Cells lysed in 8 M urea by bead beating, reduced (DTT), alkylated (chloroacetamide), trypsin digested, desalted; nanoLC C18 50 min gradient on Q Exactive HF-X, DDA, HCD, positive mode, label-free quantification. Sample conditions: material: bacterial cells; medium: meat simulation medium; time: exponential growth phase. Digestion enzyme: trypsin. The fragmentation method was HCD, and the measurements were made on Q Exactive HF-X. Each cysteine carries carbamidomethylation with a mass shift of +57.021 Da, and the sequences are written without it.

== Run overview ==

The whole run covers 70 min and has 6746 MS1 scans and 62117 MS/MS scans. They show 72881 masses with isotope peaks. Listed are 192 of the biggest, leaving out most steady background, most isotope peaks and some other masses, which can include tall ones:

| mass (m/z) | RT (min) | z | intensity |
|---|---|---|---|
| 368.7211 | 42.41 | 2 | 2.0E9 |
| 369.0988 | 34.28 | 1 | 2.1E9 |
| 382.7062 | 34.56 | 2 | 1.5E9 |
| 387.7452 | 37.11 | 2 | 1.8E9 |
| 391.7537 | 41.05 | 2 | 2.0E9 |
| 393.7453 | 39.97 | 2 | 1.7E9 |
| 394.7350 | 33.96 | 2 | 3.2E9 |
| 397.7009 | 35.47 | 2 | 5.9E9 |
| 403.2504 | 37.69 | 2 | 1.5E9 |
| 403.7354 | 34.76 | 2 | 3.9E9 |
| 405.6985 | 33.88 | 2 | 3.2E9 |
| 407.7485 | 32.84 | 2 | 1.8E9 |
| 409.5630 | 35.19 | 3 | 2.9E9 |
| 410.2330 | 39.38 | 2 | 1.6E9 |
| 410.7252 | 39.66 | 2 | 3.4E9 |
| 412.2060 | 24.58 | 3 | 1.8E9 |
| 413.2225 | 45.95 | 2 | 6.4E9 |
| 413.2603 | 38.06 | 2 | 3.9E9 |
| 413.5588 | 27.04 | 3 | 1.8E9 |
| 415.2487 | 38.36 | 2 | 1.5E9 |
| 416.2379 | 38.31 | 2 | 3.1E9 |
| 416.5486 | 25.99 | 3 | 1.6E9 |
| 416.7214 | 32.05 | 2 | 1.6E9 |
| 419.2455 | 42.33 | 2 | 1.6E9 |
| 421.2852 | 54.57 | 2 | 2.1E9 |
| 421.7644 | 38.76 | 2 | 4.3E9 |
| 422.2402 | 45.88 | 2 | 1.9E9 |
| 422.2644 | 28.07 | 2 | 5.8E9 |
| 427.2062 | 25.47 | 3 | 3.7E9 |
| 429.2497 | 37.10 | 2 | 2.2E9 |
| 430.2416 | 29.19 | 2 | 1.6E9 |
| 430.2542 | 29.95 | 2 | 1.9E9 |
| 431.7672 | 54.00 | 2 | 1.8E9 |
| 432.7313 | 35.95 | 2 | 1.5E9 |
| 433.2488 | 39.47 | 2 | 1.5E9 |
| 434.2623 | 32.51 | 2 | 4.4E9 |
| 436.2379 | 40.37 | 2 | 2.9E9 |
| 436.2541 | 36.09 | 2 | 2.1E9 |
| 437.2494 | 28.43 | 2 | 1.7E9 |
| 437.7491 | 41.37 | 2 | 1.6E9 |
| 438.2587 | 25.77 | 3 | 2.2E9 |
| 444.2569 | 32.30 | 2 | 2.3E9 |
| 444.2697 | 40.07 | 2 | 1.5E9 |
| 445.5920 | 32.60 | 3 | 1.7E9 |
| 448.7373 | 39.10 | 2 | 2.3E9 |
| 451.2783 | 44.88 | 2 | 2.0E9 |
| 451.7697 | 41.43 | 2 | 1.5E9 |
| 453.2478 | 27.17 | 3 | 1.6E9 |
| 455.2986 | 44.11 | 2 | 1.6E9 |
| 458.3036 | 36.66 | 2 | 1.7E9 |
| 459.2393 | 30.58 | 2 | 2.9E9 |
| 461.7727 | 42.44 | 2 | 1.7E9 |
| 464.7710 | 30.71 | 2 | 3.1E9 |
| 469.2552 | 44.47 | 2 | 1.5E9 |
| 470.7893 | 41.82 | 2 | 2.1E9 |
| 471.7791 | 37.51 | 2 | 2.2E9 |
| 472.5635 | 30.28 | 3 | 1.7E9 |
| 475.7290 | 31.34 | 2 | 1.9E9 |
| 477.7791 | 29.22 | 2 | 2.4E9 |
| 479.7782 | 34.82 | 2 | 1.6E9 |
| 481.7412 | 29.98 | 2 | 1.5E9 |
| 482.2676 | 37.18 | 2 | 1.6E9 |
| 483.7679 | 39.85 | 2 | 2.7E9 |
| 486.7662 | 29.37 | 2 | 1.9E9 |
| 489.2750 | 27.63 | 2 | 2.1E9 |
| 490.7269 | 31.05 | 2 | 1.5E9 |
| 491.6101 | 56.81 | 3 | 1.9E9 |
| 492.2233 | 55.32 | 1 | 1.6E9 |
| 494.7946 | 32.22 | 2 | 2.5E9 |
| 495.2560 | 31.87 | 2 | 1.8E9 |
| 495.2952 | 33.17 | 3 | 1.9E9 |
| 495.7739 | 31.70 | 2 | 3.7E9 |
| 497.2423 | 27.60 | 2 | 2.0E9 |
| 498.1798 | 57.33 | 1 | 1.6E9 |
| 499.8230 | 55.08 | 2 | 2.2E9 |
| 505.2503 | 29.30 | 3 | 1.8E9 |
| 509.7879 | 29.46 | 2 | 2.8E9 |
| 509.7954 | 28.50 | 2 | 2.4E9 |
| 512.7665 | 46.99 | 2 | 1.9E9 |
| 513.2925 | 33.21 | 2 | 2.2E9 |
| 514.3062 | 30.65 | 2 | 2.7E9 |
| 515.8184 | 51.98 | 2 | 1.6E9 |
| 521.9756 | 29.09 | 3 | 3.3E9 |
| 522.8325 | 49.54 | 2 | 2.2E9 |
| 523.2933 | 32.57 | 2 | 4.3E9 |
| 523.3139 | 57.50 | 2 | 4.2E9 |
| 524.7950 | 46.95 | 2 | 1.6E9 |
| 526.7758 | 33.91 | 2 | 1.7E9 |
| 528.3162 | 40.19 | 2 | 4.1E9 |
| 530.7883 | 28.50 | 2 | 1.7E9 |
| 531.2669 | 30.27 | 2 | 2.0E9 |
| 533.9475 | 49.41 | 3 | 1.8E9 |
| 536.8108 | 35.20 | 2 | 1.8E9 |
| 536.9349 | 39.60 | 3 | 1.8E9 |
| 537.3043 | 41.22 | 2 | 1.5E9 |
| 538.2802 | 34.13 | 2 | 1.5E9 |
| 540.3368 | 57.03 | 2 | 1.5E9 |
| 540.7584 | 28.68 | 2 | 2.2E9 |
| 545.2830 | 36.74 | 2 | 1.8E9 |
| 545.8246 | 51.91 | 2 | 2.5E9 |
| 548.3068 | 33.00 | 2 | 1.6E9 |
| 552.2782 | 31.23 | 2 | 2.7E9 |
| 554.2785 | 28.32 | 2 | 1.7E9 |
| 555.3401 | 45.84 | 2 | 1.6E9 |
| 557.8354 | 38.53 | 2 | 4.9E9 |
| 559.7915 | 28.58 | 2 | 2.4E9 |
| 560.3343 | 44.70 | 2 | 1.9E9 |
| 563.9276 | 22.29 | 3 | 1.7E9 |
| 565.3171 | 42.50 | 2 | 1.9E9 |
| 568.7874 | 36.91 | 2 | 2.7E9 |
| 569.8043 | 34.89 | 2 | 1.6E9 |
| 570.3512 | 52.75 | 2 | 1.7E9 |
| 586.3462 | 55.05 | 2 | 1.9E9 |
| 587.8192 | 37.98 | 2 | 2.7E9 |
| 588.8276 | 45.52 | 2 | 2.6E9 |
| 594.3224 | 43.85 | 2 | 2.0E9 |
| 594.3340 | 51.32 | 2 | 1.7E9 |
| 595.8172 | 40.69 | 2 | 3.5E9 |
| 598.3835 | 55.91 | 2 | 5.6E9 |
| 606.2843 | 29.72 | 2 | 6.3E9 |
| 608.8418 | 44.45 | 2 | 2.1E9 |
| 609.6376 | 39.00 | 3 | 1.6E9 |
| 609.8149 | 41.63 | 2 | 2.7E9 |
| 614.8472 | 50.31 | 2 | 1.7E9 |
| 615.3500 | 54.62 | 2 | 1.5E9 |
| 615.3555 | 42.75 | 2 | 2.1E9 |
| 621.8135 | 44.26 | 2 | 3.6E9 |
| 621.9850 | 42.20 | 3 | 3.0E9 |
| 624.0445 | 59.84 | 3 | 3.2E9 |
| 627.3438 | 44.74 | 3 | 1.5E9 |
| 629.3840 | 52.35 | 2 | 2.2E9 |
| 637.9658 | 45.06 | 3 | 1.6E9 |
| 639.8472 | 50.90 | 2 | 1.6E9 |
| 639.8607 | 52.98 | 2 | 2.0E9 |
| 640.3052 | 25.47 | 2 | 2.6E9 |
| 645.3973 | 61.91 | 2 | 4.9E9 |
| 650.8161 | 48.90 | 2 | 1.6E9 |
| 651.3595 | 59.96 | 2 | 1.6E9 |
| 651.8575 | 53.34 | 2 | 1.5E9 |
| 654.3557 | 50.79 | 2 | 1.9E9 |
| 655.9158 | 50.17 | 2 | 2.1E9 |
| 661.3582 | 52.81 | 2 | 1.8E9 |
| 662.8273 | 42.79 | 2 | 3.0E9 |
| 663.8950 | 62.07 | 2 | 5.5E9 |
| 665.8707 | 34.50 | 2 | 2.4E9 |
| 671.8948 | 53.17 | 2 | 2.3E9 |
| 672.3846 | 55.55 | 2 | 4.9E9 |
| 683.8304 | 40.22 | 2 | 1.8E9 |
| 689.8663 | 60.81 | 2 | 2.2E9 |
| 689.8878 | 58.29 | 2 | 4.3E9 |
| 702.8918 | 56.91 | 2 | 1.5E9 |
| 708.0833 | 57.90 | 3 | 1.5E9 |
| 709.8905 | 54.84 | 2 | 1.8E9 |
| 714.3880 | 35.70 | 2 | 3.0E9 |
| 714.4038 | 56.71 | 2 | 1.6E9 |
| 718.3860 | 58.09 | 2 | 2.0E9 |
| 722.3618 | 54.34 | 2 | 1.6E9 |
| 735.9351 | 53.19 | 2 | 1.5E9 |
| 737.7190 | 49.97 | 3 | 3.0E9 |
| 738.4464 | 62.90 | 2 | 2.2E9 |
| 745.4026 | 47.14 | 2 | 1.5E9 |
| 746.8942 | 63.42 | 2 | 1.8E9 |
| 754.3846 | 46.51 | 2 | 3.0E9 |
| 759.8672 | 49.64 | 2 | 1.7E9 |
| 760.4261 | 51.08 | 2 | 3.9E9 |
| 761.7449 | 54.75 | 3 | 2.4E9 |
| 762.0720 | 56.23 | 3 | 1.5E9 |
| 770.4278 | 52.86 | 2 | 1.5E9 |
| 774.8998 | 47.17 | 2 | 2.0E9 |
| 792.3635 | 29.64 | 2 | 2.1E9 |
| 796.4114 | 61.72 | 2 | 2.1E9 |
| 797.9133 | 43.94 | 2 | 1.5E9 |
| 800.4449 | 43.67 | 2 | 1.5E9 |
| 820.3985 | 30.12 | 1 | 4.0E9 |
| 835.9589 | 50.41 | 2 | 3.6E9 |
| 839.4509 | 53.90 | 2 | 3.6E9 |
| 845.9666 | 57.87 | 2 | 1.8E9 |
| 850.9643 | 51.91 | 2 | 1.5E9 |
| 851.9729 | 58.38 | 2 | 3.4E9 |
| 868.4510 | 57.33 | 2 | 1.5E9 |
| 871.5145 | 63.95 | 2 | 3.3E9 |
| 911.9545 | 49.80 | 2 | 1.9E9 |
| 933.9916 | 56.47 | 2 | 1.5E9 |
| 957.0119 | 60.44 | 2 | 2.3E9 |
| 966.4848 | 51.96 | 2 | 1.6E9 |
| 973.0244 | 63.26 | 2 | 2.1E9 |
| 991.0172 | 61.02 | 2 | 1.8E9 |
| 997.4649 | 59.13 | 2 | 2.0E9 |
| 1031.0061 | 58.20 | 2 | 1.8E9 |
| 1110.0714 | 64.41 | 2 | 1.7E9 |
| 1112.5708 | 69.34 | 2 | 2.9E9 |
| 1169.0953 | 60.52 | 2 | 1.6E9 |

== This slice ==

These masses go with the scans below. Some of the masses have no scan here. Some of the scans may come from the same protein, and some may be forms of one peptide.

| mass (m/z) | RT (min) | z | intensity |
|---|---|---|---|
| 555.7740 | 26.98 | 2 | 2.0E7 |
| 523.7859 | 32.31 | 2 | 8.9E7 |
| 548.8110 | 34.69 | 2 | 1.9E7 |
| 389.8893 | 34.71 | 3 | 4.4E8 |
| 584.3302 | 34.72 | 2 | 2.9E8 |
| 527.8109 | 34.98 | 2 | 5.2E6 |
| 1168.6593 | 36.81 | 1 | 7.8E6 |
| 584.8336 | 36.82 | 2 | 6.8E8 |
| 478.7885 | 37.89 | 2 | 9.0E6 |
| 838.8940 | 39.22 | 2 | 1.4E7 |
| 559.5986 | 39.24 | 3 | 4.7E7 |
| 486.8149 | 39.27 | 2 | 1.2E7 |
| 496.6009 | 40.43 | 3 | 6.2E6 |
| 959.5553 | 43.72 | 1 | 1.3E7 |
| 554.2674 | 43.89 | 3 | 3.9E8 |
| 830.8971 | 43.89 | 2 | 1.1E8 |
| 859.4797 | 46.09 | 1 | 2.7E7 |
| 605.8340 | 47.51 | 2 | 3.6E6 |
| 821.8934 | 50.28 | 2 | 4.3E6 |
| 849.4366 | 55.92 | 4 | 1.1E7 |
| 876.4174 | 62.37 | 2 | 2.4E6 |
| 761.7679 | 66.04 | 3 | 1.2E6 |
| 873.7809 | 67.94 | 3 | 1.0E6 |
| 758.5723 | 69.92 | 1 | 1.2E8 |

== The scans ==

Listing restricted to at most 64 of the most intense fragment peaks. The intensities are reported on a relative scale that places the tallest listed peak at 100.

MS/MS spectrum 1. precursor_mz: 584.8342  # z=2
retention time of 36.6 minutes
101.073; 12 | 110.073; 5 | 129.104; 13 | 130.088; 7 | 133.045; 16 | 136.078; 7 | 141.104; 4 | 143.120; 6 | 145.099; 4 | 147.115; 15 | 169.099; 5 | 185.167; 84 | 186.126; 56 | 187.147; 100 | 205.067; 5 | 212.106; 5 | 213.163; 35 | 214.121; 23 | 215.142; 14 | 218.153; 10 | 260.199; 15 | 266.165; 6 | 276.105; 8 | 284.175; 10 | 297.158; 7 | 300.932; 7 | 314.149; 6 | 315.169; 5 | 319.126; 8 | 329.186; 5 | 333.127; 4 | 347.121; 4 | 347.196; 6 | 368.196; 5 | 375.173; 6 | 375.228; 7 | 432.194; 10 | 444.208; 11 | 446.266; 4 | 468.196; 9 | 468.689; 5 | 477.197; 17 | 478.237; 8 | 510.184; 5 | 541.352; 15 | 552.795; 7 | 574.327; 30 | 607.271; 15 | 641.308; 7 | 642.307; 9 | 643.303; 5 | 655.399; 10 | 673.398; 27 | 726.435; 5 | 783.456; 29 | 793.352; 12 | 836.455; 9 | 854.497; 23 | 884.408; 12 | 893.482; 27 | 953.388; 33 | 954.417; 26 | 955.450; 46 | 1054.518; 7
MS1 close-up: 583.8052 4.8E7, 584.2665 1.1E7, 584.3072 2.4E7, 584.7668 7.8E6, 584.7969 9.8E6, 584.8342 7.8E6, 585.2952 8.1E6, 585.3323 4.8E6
Peak labels: y5 at 541.352 | y6 +N at 655.399 | y7 +A at 726.435 | y8 +G at 783.456 | y9 +A at 854.497 | b2 +NV at 214.121 | b3 +T at 315.169 | b3-H2O at 297.158 | b4-H2O at 368.196 | a2 at 186.126
Shortlist:
  NVTAGANPVGIR 0.99

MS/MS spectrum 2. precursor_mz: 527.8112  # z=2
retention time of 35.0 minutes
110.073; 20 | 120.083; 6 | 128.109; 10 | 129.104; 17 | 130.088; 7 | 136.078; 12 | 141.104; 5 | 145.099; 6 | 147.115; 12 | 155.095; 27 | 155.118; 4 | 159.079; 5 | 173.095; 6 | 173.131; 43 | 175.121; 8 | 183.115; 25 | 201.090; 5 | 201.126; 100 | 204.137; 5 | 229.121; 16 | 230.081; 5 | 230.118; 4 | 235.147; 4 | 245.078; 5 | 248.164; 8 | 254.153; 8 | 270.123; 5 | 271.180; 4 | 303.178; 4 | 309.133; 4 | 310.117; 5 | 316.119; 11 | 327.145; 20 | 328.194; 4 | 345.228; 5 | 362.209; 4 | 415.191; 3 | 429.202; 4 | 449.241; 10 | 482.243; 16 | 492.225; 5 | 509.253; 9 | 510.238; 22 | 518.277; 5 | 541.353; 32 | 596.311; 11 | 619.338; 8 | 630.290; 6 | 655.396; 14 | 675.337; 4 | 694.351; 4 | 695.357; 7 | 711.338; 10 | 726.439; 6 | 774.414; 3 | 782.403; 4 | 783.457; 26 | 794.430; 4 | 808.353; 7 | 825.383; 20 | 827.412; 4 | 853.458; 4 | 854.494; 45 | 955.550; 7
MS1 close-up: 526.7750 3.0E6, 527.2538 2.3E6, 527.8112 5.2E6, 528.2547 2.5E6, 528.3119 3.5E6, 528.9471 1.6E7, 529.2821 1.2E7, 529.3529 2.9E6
Relative to scan 1, the neutral mass is about 114.05 Da lighter. Recurring here: scan 1's y5, y6, y7, y8 and y9. Moved by the same mass: that scan's b3 to 201.126 (b2 here).
Peak labels: y1 +R at 175.121 | y3 +GI at 345.228 | y5 +PV at 541.353 | y5++ at 271.180 | y6 +N at 655.396 | y7 +A at 726.439 | y8 +G at 783.457 | y9 +A at 854.494 | y10 +T at 955.550 | b2 +VT at 201.126 | b2-H2O at 183.115 | b3-H2O at 254.153 | a2 at 173.131 | int(TA-CO) at 145.099 | int(TA) at 173.095 | int(TAG) at 230.118
Shortlist:
  VTAGANPVGIR 0.99

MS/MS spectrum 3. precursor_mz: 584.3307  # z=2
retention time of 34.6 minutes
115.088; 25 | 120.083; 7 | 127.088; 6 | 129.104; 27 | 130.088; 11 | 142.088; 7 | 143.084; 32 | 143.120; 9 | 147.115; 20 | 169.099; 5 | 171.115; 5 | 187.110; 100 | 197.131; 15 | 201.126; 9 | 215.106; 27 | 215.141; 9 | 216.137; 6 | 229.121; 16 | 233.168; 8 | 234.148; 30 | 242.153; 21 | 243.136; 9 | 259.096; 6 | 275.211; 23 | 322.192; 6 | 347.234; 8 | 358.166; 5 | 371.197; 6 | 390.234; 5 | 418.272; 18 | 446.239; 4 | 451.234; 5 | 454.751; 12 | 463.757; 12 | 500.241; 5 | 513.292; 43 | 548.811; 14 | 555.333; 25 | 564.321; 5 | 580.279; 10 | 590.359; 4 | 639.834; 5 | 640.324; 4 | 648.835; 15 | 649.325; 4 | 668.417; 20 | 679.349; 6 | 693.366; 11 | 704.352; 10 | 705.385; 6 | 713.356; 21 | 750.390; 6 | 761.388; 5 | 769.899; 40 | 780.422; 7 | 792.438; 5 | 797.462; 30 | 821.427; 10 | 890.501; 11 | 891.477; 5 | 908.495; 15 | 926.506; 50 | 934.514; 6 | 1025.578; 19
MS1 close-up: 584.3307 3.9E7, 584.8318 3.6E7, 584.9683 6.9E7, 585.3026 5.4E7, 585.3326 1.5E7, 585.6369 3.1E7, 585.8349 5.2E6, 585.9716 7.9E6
Peak labels: y1 +K at 147.115 | y2 +S at 234.148 | y3 +I at 347.234 | y4 +A at 418.272 | y5 +H at 555.333 | y6 +L at 668.417 | y7 +E at 797.462 | y8 +E at 926.506 | y8++ at 463.757 | y9 +V at 1025.578 | y9++ at 513.292 | y10++ +A at 548.811 | b2 +AA at 143.084 | b3 +V at 242.153 | b4 +E at 371.197 | b5 +E at 500.241 | b7 +LH at 750.390 | b8 +A at 821.427 | b9 +I at 934.514 | y1-H2O at 129.104 | y1-NH3 at 130.088 | y2-H2O at 216.137 | y7-H2O++ at 390.234 | y8-H2O at 908.495 | y8-H2O++ at 454.751 | a2 at 115.088 | int(AV-CO) at 143.120 | int(AV) at 171.115 | int(IS) at 201.126 | int(EL-CO) at 215.141 | int(VE) at 229.121 | int(EL) at 243.136 | int(EE) at 259.096 | int(LHA) at 322.192 | int(VEE) at 358.166 | int(ELHA) at 451.234
Shortlist:
  AAVEELHAISK 0.99

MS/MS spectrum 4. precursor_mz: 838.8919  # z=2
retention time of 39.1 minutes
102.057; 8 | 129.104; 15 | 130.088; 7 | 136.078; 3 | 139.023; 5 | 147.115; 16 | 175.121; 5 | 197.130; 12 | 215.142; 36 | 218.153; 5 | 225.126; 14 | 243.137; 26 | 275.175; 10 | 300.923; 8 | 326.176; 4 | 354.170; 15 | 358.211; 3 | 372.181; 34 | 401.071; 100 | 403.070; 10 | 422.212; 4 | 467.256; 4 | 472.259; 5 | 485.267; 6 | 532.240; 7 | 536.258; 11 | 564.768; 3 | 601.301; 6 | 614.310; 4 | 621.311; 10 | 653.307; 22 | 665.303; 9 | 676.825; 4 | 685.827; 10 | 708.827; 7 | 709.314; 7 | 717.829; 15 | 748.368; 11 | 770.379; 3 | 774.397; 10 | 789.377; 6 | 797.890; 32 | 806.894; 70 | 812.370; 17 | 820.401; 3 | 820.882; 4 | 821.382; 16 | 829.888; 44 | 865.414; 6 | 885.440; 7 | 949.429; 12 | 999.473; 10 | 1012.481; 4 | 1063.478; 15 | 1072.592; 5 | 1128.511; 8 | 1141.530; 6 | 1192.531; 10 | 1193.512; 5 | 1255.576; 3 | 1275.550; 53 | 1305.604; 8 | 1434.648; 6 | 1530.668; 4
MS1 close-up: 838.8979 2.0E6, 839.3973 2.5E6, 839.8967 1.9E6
Peak labels: y1 +K at 147.115 | y2 +A at 218.153 | y3 +G at 275.175 | y4 +M[+15.9949] at 422.212 | y5 +N at 536.258 | y6 +E at 665.303 | y7 +F at 812.370 | y8 +H at 949.429 | y9 +N at 1063.478 | y9++ at 532.240 | y11 +LE at 1305.604 | y11++ at 653.307 | y12 +E at 1434.648 | y12++ at 717.829 | b2 +EI at 243.137 | b3 +E at 372.181 | b4 +L at 485.267 | b5 +E at 614.310 | b7 +NH at 865.414 | b8 +F at 1012.481 | b9 +E at 1141.530 | b10 +N at 1255.576 | b13 +M[+15.9949]GA at 1530.668 | y1-H2O at 129.104 | y1-NH3 at 130.088 | y4-CH4SO at 358.211 | y5-CH4SO at 472.259 | y6-CH4SO at 601.301 | y7-CH4SO at 748.368 | y9-CH4SO at 999.473 | y11-CH4SO++ at 621.311 | y12-CH4SO++ at 685.827 | y12-H2O++ at 708.827 | y12-NH3++ at 709.314 | b2-H2O at 225.126 | b3-H2O at 354.170 | b4-H2O at 467.256 | a1 at 102.057 | a2 at 215.142 | precursor-CH4SO++ at 806.894 | precursor-H2O++ at 829.888
Shortlist:
  EIELENHFENM[+15.9949]GAK 0.99

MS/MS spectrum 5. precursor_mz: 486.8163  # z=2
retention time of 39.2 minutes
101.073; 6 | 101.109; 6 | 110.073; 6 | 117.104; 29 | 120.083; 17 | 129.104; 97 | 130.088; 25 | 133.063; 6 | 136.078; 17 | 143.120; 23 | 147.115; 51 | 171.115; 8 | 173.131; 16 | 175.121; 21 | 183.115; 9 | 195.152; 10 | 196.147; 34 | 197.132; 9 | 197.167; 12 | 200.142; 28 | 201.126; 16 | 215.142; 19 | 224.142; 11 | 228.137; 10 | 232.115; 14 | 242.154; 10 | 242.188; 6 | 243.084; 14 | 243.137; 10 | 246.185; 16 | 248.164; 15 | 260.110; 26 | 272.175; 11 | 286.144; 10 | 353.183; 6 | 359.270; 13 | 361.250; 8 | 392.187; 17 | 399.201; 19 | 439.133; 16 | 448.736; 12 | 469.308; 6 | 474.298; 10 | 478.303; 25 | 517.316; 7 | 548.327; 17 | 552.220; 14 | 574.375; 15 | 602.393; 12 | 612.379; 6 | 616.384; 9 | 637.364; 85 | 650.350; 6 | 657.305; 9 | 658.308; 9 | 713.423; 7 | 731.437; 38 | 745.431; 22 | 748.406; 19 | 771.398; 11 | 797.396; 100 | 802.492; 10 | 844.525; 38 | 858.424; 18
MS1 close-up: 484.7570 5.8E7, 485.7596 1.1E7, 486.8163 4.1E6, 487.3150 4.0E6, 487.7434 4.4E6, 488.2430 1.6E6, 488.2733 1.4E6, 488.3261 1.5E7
Peak labels: y1 +K at 147.115 | y2 +T at 248.164 | y3 +L at 361.250 | y5 +LQ at 602.393 | y6 +E at 731.437 | y7 +L at 844.525 | b2 +KL at 242.188 | b5 +ELQ at 612.379 | y1-H2O at 129.104 | y1-NH3 at 130.088 | y6-H2O at 713.423 | a1 at 101.109 | precursor-NH3++ at 478.303 | Imm-Q at 101.073
Shortlist:
  KLELQLTK 0.99

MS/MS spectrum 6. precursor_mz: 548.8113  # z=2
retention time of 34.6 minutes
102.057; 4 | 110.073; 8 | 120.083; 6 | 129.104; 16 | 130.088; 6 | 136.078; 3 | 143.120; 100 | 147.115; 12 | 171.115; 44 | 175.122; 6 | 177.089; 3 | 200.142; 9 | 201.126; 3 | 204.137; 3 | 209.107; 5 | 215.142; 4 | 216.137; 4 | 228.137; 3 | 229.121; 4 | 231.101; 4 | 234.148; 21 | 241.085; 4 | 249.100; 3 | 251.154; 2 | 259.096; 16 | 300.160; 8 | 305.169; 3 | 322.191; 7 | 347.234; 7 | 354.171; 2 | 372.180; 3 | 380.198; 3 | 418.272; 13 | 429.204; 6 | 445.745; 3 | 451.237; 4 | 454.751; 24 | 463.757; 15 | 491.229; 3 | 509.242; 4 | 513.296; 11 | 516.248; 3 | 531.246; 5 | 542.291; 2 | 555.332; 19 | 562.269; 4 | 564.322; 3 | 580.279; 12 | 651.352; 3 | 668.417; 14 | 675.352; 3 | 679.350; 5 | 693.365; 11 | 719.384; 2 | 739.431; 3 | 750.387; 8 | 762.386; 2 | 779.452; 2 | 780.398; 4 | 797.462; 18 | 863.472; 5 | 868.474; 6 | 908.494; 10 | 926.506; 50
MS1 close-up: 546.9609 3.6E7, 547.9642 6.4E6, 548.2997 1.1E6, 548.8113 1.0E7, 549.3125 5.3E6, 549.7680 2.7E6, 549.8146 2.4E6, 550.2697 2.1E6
Against scan 3, the neutral mass is about 71.04 Da lighter. The two peak together, so the shorter may have broken off the longer in the ion source. The peaks in common include scan 3's y3, y4, y5, y6, y7, y8, y8++ and y9++. Shifted by that mass: that scan's b3 to 171.115 (b2 here), b4 to 300.160 (b3 here), b5 to 429.204 (b4 here), b7 to 679.350 (b6 here), b8 to 750.387 (b7 here).
Peak labels: y1 +K at 147.115 | y2 +S at 234.148 | y3 +I at 347.234 | y4 +A at 418.272 | y5 +H at 555.332 | y6 +L at 668.417 | y7 +E at 797.462 | y8 +E at 926.506 | y8++ at 463.757 | y9++ +V at 513.296 | b2 +AV at 171.115 | b3 +E at 300.160 | b4 +E at 429.204 | b5 +L at 542.291 | b6 +H at 679.350 | b7 +A at 750.387 | b8 +I at 863.472 | y1-H2O at 129.104 | y1-NH3 at 130.088 | y2-H2O at 216.137 | y7-H2O at 779.452 | y8-H2O at 908.494 | y8-H2O++ at 454.751 | a2 at 143.120 | a6 at 651.352 | int(IS) at 201.126 | int(HA) at 209.107 | int(VE) at 229.121 | int(EE-CO) at 231.101 | int(EE-H2O) at 241.085 | int(LH) at 251.154 | int(EE) at 259.096 | int(LHA) at 322.191 | int(EEL-H2O) at 354.171 | int(EEL) at 372.180 | int(ELH) at 380.198 | int(ELHA) at 451.237 | int(EELH) at 509.242 | Imm-E at 102.057 | Imm-H at 110.073
Shortlist:
  AVEELHAISK 0.99

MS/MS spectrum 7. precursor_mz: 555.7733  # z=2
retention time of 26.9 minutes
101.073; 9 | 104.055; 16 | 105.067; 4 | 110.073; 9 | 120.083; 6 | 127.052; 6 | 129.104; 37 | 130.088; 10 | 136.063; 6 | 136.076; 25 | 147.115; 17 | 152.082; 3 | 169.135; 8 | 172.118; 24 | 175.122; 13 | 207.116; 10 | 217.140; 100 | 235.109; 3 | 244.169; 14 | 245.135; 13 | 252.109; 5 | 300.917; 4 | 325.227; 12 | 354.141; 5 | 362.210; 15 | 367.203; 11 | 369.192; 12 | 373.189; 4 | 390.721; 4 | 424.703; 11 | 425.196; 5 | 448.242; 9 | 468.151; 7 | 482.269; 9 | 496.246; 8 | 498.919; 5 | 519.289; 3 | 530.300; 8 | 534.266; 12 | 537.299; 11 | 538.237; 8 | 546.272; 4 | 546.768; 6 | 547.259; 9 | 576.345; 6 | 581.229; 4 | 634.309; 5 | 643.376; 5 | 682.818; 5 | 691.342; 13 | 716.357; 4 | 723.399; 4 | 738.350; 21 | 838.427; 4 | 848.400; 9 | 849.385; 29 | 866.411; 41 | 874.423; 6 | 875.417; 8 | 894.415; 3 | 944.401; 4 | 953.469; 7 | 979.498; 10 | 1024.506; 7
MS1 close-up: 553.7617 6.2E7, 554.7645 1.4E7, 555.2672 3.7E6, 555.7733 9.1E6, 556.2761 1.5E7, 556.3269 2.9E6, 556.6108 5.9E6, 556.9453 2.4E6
Peak labels: y1 +K at 147.115 | y3 +GY at 367.203 | y4 +E at 496.246 | y6 +NQ at 738.350 | y7 +Q at 866.411 | y8 +I at 979.498 | b2 +MI at 245.135 | y1-H2O at 129.104 | y1-NH3 at 130.088 | y7-H2O at 848.400 | y7-NH3 at 849.385 | y7-H2O++ at 424.703 | y7-NH3++ at 425.196 | a2 at 217.140 | precursor-H2O++ at 546.768 | precursor-NH3++ at 547.259 | Imm-Q at 101.073 | Imm-M at 104.055 | Imm-Y at 136.076
Shortlist:
  MIQNQEGYK 0.99

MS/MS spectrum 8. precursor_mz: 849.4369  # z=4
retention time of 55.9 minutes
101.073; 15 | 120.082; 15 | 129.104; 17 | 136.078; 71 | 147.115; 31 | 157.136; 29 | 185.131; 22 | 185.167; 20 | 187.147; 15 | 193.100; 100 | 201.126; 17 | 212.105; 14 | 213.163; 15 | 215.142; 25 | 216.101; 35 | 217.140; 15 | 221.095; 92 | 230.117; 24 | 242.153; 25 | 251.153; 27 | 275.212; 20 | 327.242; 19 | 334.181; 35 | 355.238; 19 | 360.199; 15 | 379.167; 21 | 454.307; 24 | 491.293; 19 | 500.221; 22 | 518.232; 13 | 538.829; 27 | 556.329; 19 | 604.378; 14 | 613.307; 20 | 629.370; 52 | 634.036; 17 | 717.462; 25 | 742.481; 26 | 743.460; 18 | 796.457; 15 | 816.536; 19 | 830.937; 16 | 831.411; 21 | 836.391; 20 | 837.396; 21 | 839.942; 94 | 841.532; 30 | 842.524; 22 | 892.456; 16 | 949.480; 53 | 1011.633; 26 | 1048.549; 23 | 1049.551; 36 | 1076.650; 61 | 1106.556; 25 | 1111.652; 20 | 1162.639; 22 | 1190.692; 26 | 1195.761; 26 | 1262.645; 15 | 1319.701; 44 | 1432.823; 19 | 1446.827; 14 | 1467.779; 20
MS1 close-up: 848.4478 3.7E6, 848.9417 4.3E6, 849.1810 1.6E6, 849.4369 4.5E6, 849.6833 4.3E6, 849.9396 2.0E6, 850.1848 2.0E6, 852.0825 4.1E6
Peak labels: y1 +K at 147.115 | y2 +K at 275.212 | y4 +TD at 491.293 | y5 +I at 604.378 | y6 +L at 717.462 | y7 +V at 816.536 | y9 +PY at 1076.650 | y9++ at 538.829 | y10 +N at 1190.692 | y12 +LE at 1432.823 | b2 +GY at 221.095 | b3 +L at 334.181 | y1-H2O at 129.104 | a2 at 193.100 | int(PYV) at 360.199 | int(SQY) at 379.167 | Imm-Q at 101.073 | Imm-Y at 136.078
Shortlist:
  GYLSQYM[+15.9949]VTDNDKMEAVLENPYVLITDKK with an M+1 precursor 0.50
  GYLSQYMVTDNDKM[+15.9949]EAVLENPYVLITDKK with an M+1 precursor 0.35
Too few site-determining ions to place the modification firmly.

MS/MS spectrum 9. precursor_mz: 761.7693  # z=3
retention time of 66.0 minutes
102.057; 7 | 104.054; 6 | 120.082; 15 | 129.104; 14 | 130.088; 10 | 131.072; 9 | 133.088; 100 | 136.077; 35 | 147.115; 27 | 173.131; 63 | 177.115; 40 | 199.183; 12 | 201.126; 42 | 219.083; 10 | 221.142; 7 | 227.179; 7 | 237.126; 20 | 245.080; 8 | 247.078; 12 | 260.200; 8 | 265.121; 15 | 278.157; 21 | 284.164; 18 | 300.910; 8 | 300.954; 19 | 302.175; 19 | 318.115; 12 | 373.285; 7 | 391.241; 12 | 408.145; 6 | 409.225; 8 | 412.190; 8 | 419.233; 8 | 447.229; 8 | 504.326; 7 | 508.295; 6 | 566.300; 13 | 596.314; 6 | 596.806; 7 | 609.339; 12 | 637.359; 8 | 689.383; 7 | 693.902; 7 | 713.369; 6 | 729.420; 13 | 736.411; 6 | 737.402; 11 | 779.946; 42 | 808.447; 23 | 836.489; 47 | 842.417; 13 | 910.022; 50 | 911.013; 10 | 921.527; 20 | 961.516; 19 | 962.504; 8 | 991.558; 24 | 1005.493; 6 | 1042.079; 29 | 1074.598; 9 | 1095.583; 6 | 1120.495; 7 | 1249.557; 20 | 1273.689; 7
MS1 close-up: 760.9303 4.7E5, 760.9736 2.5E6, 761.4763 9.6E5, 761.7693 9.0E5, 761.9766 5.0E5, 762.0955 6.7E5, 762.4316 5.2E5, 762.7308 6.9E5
Peak labels: y1 +K at 147.115 | y2 +M at 278.157 | y3 +I at 391.241 | y11++ at 637.359 | y12++ +I at 693.902 | y13++ +A at 729.420 | y14++ +T at 779.946 | y15++ +L at 836.489 | y16++ +F at 910.022 | y17++ +Y at 991.558 | y18++ +T at 1042.079 | b2 +SL at 201.126 | b3 +T at 302.175 | y1-H2O at 129.104 | y1-NH3 at 130.088 | b3-H2O at 284.164 | b4-H2O at 447.229 | a2 at 173.131 | int(IL-CO) at 199.183 | int(IL) at 227.179 | int(TY-CO) at 237.126 | int(TY) at 265.121 | int(TYF) at 412.190 | Imm-M at 104.054 | Imm-F at 120.082 | Imm-Y at 136.077
Shortlist:
  SLTYFLTAISSNRPILDIMK 0.90

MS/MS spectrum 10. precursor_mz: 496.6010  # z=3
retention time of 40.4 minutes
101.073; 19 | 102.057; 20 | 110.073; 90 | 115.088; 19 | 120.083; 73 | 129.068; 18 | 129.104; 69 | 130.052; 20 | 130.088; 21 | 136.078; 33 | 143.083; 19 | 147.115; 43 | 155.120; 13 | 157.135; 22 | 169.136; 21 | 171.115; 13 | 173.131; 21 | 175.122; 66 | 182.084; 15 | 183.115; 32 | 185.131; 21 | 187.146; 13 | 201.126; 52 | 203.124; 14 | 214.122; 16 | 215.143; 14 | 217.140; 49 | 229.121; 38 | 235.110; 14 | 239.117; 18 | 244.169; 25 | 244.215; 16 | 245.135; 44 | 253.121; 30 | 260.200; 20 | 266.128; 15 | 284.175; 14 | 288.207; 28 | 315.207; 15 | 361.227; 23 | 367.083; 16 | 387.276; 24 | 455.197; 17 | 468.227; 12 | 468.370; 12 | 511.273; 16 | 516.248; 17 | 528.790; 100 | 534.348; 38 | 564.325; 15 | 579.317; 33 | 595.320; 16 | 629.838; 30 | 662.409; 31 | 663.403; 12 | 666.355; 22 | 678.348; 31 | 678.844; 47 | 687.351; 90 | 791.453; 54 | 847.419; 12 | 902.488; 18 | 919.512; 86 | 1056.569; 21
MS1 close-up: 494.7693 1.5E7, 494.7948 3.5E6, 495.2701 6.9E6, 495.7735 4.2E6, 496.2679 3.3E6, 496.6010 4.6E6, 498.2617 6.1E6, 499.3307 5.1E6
Peak labels: y1 +R at 175.122 | y2 +L at 288.207 | y3 +V at 387.276 | y4 +F at 534.348 | y5 +Q at 662.409 | y6 +E at 791.453 | y7 +Q at 919.512 | y8 +H at 1056.569 | y8++ at 528.790 | y9++ +T at 579.317 | y10++ +T at 629.838 | y11++ +D at 687.351 | b2 +ID at 229.121 | y7-NH3 at 902.488 | y11-H2O++ at 678.348 | y11-NH3++ at 678.844 | b8-H2O++ at 468.227 | a2 at 201.126 | int(TH) at 239.117 | int(HQ) at 266.128 | int(DTTH) at 455.197 | Imm-Q at 101.073 | Imm-E at 102.057 | Imm-H at 110.073 | Imm-F at 120.083
Shortlist:
  IDTTHQEQFVLR with an M+1 precursor 0.99

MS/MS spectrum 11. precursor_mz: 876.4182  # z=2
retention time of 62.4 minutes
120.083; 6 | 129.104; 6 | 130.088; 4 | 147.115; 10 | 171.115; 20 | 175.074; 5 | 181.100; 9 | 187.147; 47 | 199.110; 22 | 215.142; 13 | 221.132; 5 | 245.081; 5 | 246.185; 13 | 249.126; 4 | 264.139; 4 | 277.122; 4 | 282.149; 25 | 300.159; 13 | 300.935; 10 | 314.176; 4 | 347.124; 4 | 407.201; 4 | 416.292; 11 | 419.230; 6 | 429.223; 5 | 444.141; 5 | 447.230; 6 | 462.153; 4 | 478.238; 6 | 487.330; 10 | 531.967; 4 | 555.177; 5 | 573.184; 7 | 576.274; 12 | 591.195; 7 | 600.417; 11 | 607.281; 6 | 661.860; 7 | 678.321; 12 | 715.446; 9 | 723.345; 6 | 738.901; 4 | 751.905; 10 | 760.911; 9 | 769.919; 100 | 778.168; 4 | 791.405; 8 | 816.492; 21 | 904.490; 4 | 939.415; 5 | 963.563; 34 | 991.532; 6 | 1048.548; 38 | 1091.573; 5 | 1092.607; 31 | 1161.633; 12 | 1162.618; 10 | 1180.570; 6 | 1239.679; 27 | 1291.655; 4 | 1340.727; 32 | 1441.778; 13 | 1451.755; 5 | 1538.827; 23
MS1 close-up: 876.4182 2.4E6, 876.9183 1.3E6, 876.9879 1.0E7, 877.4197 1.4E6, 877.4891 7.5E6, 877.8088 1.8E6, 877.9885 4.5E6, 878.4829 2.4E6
Peak labels: y1 +K at 147.115 | y3 +ME at 407.201 | y4 +A at 478.238 | y5 +E at 607.281 | y6 +A at 678.321 | y7 +I at 791.405 | y8 +L at 904.490 | y9 +S at 991.532 | y10 +G at 1048.548 | y11 +I at 1161.633 | b2 +SS at 175.074 | b4 +GD at 347.124 | b5 +D at 462.153 | b6 +E at 591.195 | y1-H2O at 129.104 | y1-NH3 at 130.088 | b5-H2O at 444.141 | b6-H2O at 573.184
Shortlist:
  SSGDDEIGSLIAEAMEK 0.99

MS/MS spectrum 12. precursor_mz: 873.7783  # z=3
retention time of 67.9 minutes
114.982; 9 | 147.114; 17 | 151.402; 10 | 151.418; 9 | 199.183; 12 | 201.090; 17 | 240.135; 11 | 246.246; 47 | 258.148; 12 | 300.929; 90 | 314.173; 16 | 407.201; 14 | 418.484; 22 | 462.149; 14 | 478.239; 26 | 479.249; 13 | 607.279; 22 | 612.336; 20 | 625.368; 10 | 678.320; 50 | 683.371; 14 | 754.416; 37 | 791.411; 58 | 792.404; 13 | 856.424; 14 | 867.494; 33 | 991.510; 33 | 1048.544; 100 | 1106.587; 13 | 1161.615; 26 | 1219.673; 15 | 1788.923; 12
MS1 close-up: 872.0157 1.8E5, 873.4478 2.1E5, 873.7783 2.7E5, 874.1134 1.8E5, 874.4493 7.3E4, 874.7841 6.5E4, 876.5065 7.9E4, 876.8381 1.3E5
Peak labels: y1 +K at 147.114 | y3 +ME at 407.201 | y4 +A at 478.239 | y5 +E at 607.279 | y6 +A at 678.320 | y7 +I at 791.411 | y9 +SL at 991.510 | y10 +G at 1048.544 | y11 +I at 1161.615 | b2 +EA at 201.090 | b3 +I at 314.173 | b6 +AQV at 612.336 | b7 +A at 683.371 | b8 +A at 754.416 | b9 +I at 867.494 | y2-H2O at 258.148
Shortlist:
  EAIAQVAAISSGDDEIGSLIAEAMEK with an M+1 precursor 0.98

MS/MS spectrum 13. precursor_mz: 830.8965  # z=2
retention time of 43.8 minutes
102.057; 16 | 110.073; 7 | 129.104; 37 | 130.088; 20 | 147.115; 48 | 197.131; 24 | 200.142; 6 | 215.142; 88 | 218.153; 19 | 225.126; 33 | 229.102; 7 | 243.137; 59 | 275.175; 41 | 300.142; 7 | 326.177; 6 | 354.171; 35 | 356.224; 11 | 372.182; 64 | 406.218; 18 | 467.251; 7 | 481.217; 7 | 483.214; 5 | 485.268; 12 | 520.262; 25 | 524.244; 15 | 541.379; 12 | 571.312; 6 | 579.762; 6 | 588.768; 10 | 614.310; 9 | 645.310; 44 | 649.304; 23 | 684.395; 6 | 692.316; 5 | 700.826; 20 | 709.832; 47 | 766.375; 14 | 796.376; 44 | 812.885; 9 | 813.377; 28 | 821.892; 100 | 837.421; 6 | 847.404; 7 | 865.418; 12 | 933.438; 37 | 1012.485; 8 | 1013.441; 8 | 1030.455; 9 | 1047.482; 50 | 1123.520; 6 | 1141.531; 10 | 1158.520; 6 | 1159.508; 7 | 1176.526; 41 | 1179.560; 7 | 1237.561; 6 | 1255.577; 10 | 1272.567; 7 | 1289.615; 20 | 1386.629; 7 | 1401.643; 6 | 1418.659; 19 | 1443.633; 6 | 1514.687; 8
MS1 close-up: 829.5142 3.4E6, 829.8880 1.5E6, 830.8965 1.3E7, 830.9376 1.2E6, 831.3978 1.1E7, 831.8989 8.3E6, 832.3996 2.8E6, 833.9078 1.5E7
Against scan 4, the neutral mass is about 15.99 Da lighter. Recurring here: scan 4's b5, b7, b8, b9, b10, y1, y2 and y3. Moved by the same mass: that scan's b13 to 1514.687, y4 to 406.218, y5 to 520.262, y6 to 649.304, y7 to 796.376.
Peak labels: y1 +K at 147.115 | y2 +A at 218.153 | y3 +G at 275.175 | y4 +M at 406.218 | y5 +N at 520.262 | y6 +E at 649.304 | y7 +F at 796.376 | y8 +H at 933.438 | y9 +N at 1047.482 | y9++ at 524.244 | y10 +E at 1176.526 | y10++ at 588.768 | y11 +L at 1289.615 | y11++ at 645.310 | y12 +E at 1418.659 | y12++ at 709.832 | y13++ +I at 766.375 | b2 +EI at 243.137 | b3 +E at 372.182 | b4 +L at 485.268 | b5 +E at 614.310 | b7 +NH at 865.418 | b8 +F at 1012.485 | b9 +E at 1141.531 | b10 +N at 1255.577 | b11 +M at 1386.629 | b12 +G at 1443.633 | b13 +A at 1514.687 | y1-H2O at 129.104 | y1-NH3 at 130.088 | y2-H2O at 200.142 | y9-NH3 at 1030.455 | y10-H2O at 1158.520 | y10-NH3 at 1159.508 | y10-H2O++ at 579.762 | y12-H2O++ at 700.826 | b2-H2O at 225.126 | b3-H2O at 354.171 | b4-H2O at 467.251 | b7-H2O at 847.404 | b9-H2O at 1123.520 | b10-H2O at 1237.561 | a1 at 102.057 | a2 at 215.142 | a7 at 837.421 | precursor-H2O++ at 821.892 | int(IEL) at 356.224 | Imm-H at 110.073
Shortlist:
  EIELENHFENMGAK 0.99

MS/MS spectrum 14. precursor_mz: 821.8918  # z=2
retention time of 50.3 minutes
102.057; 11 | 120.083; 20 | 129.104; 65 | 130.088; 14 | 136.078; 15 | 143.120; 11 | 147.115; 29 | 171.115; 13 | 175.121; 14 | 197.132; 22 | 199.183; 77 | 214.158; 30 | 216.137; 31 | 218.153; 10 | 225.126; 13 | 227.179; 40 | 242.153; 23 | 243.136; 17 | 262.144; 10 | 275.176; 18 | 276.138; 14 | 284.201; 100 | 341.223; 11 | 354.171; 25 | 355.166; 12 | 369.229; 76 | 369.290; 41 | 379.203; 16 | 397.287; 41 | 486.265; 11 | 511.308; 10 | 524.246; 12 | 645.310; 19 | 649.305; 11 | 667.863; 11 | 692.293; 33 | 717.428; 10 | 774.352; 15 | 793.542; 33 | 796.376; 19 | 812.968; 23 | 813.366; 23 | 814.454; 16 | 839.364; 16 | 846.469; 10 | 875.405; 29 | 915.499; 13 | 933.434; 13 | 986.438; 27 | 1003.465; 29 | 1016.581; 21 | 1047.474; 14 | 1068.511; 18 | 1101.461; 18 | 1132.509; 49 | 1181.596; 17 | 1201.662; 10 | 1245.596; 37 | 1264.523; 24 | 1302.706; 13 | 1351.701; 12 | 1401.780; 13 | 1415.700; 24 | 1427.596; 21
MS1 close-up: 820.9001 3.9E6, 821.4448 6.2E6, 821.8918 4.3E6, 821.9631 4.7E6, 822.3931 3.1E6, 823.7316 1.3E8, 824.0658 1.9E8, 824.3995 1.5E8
Against scan 13, this peptide measures about 18.01 Da lighter. Recurring here: that scan's y2, y3, y6, y7, y8, y9, y9++ and y11++. Moved by the same mass: scan 13's b2 to 225.126, b3 to 354.171.
Peak labels: y1 +K at 147.115 | y2 +A at 218.153 | y3 +G at 275.176 | y6 +ENM at 649.305 | y7 +F at 796.376 | y8 +H at 933.434 | y9 +N at 1047.474 | y9++ at 524.246 | y11++ +LE at 645.310 | b2 +[-18.0106]-EI at 225.126 | b3 +E at 354.171 | y1-H2O at 129.104 | y1-NH3 at 130.088 | a2 at 197.132 | Imm-E at 102.057 | Imm-F at 120.083
Shortlist:
  [-18.0106]-EIELENHFENMGAK 0.70

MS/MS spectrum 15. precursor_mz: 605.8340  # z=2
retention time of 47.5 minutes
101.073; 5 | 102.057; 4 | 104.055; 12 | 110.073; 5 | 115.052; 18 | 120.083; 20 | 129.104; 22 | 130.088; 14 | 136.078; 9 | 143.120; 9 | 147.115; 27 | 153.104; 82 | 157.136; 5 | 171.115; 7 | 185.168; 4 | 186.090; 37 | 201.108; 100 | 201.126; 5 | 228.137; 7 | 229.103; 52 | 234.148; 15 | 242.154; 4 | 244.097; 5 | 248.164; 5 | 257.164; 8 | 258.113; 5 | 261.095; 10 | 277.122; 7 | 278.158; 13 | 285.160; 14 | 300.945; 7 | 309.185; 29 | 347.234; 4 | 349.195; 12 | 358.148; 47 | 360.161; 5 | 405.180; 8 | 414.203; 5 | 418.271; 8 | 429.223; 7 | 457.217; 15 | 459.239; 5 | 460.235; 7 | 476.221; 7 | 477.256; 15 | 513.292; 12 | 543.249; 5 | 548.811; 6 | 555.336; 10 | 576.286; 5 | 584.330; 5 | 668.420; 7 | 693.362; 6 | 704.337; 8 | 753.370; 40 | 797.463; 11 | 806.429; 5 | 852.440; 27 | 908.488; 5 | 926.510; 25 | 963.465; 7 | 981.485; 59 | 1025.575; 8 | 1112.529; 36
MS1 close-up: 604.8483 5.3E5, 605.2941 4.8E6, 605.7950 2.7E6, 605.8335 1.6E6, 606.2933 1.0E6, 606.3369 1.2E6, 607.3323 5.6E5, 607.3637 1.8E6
Relative to scan 3, the neutral mass is about 43.01 Da heavier. Shared peaks include that scan's y4, y5, y6, y7, y8, y9, y9++ and y10++. Moved by the same mass: scan 3's b2 to 186.090, b3 to 285.160, b4 to 414.203, b5 to 543.249.
Peak labels: y1 +K at 147.115 | y2 +S at 234.148 | y3 +I at 347.234 | y4 +A at 418.271 | y5 +H at 555.336 | y6 +L at 668.420 | y7 +E at 797.463 | y8 +E at 926.510 | y9 +V at 1025.575 | y9++ at 513.292 | y10++ +A at 548.811 | b1 +[+43.0058]-A at 115.052 | b2 +A at 186.090 | b3 +V at 285.160 | b4 +E at 414.203 | b5 +E at 543.249 | y1-H2O at 129.104 | y1-NH3 at 130.088 | y8-H2O at 908.488 | a3 at 257.164 | Imm-E at 102.057 | Imm-H at 110.073
Shortlist:
  [+43.0058]-AAVEELHAISK 0.85

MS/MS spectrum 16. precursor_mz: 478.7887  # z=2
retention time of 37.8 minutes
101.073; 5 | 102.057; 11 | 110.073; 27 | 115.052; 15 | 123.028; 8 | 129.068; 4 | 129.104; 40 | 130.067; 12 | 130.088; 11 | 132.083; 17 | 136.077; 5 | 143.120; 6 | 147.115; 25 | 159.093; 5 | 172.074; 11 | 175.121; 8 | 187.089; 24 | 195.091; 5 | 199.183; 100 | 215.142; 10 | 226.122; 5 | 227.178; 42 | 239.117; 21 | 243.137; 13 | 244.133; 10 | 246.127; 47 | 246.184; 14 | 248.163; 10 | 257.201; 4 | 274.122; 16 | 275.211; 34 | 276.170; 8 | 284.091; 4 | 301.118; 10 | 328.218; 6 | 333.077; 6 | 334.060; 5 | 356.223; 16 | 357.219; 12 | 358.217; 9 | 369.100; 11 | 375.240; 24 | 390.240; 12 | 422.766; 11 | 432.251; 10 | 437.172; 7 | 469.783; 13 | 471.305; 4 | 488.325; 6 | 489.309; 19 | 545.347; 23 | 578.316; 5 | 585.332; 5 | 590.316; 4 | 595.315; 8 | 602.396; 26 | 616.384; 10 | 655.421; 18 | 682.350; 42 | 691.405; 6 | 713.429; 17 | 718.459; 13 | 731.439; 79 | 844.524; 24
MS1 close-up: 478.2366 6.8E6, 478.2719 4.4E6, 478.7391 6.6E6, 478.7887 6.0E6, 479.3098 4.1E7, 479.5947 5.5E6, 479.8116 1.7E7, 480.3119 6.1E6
Peak labels: y1 +K at 147.115 | y2 +T at 248.163 | y6 at 718.459 | b2 +HT at 239.117 | y1-NH3 at 130.088 | b5-H2O at 578.316 | b6-H2O at 691.405 | precursor-H2O++ at 469.783 | Imm-H at 110.073
Shortlist:
  HTPLFITK 0.80

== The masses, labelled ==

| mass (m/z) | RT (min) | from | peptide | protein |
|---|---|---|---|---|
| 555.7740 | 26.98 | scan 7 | MIQNQEGYK | Magnesium transporter (A0A2R8A1N5) |
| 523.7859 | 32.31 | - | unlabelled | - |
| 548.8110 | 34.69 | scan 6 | AVEELHAISK | groL |
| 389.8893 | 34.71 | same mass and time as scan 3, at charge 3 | AAVEELHAISK | groL |
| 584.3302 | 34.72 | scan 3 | AAVEELHAISK | groL |
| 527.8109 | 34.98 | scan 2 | VTAGANPVGIR | groL |
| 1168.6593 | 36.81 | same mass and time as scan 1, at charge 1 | NVTAGANPVGIR | groL |
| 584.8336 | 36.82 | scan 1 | NVTAGANPVGIR | groL |
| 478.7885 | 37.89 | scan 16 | HTPLFITK (uncertain) | Magnesium transporter (A0A2R8A1N5), if the peptide is right |
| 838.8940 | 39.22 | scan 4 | EIELENHFENM[+15.9949]GAK | groL |
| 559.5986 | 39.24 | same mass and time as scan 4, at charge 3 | EIELENHFENM[+15.9949]GAK | groL |
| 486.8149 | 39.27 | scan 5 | KLELQLTK | Magnesium transporter (A0A2R8A1N5) |
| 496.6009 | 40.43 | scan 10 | IDTTHQEQFVLR with an M+1 precursor | Magnesium transporter (A0A2R8A1N5) |
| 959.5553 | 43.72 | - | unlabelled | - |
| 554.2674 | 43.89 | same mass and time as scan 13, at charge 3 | EIELENHFENMGAK | groL |
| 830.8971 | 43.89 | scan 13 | EIELENHFENMGAK | groL |
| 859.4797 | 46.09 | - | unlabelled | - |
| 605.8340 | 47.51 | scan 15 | [+43.0058]-AAVEELHAISK | groL |
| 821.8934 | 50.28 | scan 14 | [-18.0106]-EIELENHFENMGAK (uncertain) | groL, if the peptide is right |
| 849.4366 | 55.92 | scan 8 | GYLSQYM[+15.9949]VTDNDKMEAVLENPYVLITDKK with an M+1 precursor (site uncertain) | groL |
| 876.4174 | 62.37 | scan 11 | SSGDDEIGSLIAEAMEK | groL |
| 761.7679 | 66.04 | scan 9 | SLTYFLTAISSNRPILDIMK | Magnesium transporter (A0A2R8A1N5) |
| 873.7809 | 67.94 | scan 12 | EAIAQVAAISSGDDEIGSLIAEAMEK with an M+1 precursor | groL |
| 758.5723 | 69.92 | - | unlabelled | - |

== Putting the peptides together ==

- Scans 1, 2, 3, 4, 6, 8, 11, 12, 13 and 15: 8 peptides of Chaperonin GroEL (groL, A0A5F0MH59). These scans cover residues 58-71, 105-116, 125-135, 141-166 and 196-224 of its 542 residues. Scan 14 may belong here too.
- Scans 5, 7, 9 and 10: 4 peptides of Magnesium transporter (CKN69_12575, A0A2R8A1N5). These scans cover residues 120-140, 162-169 and 185-204 of its 318 residues. Scan 16 may belong here too.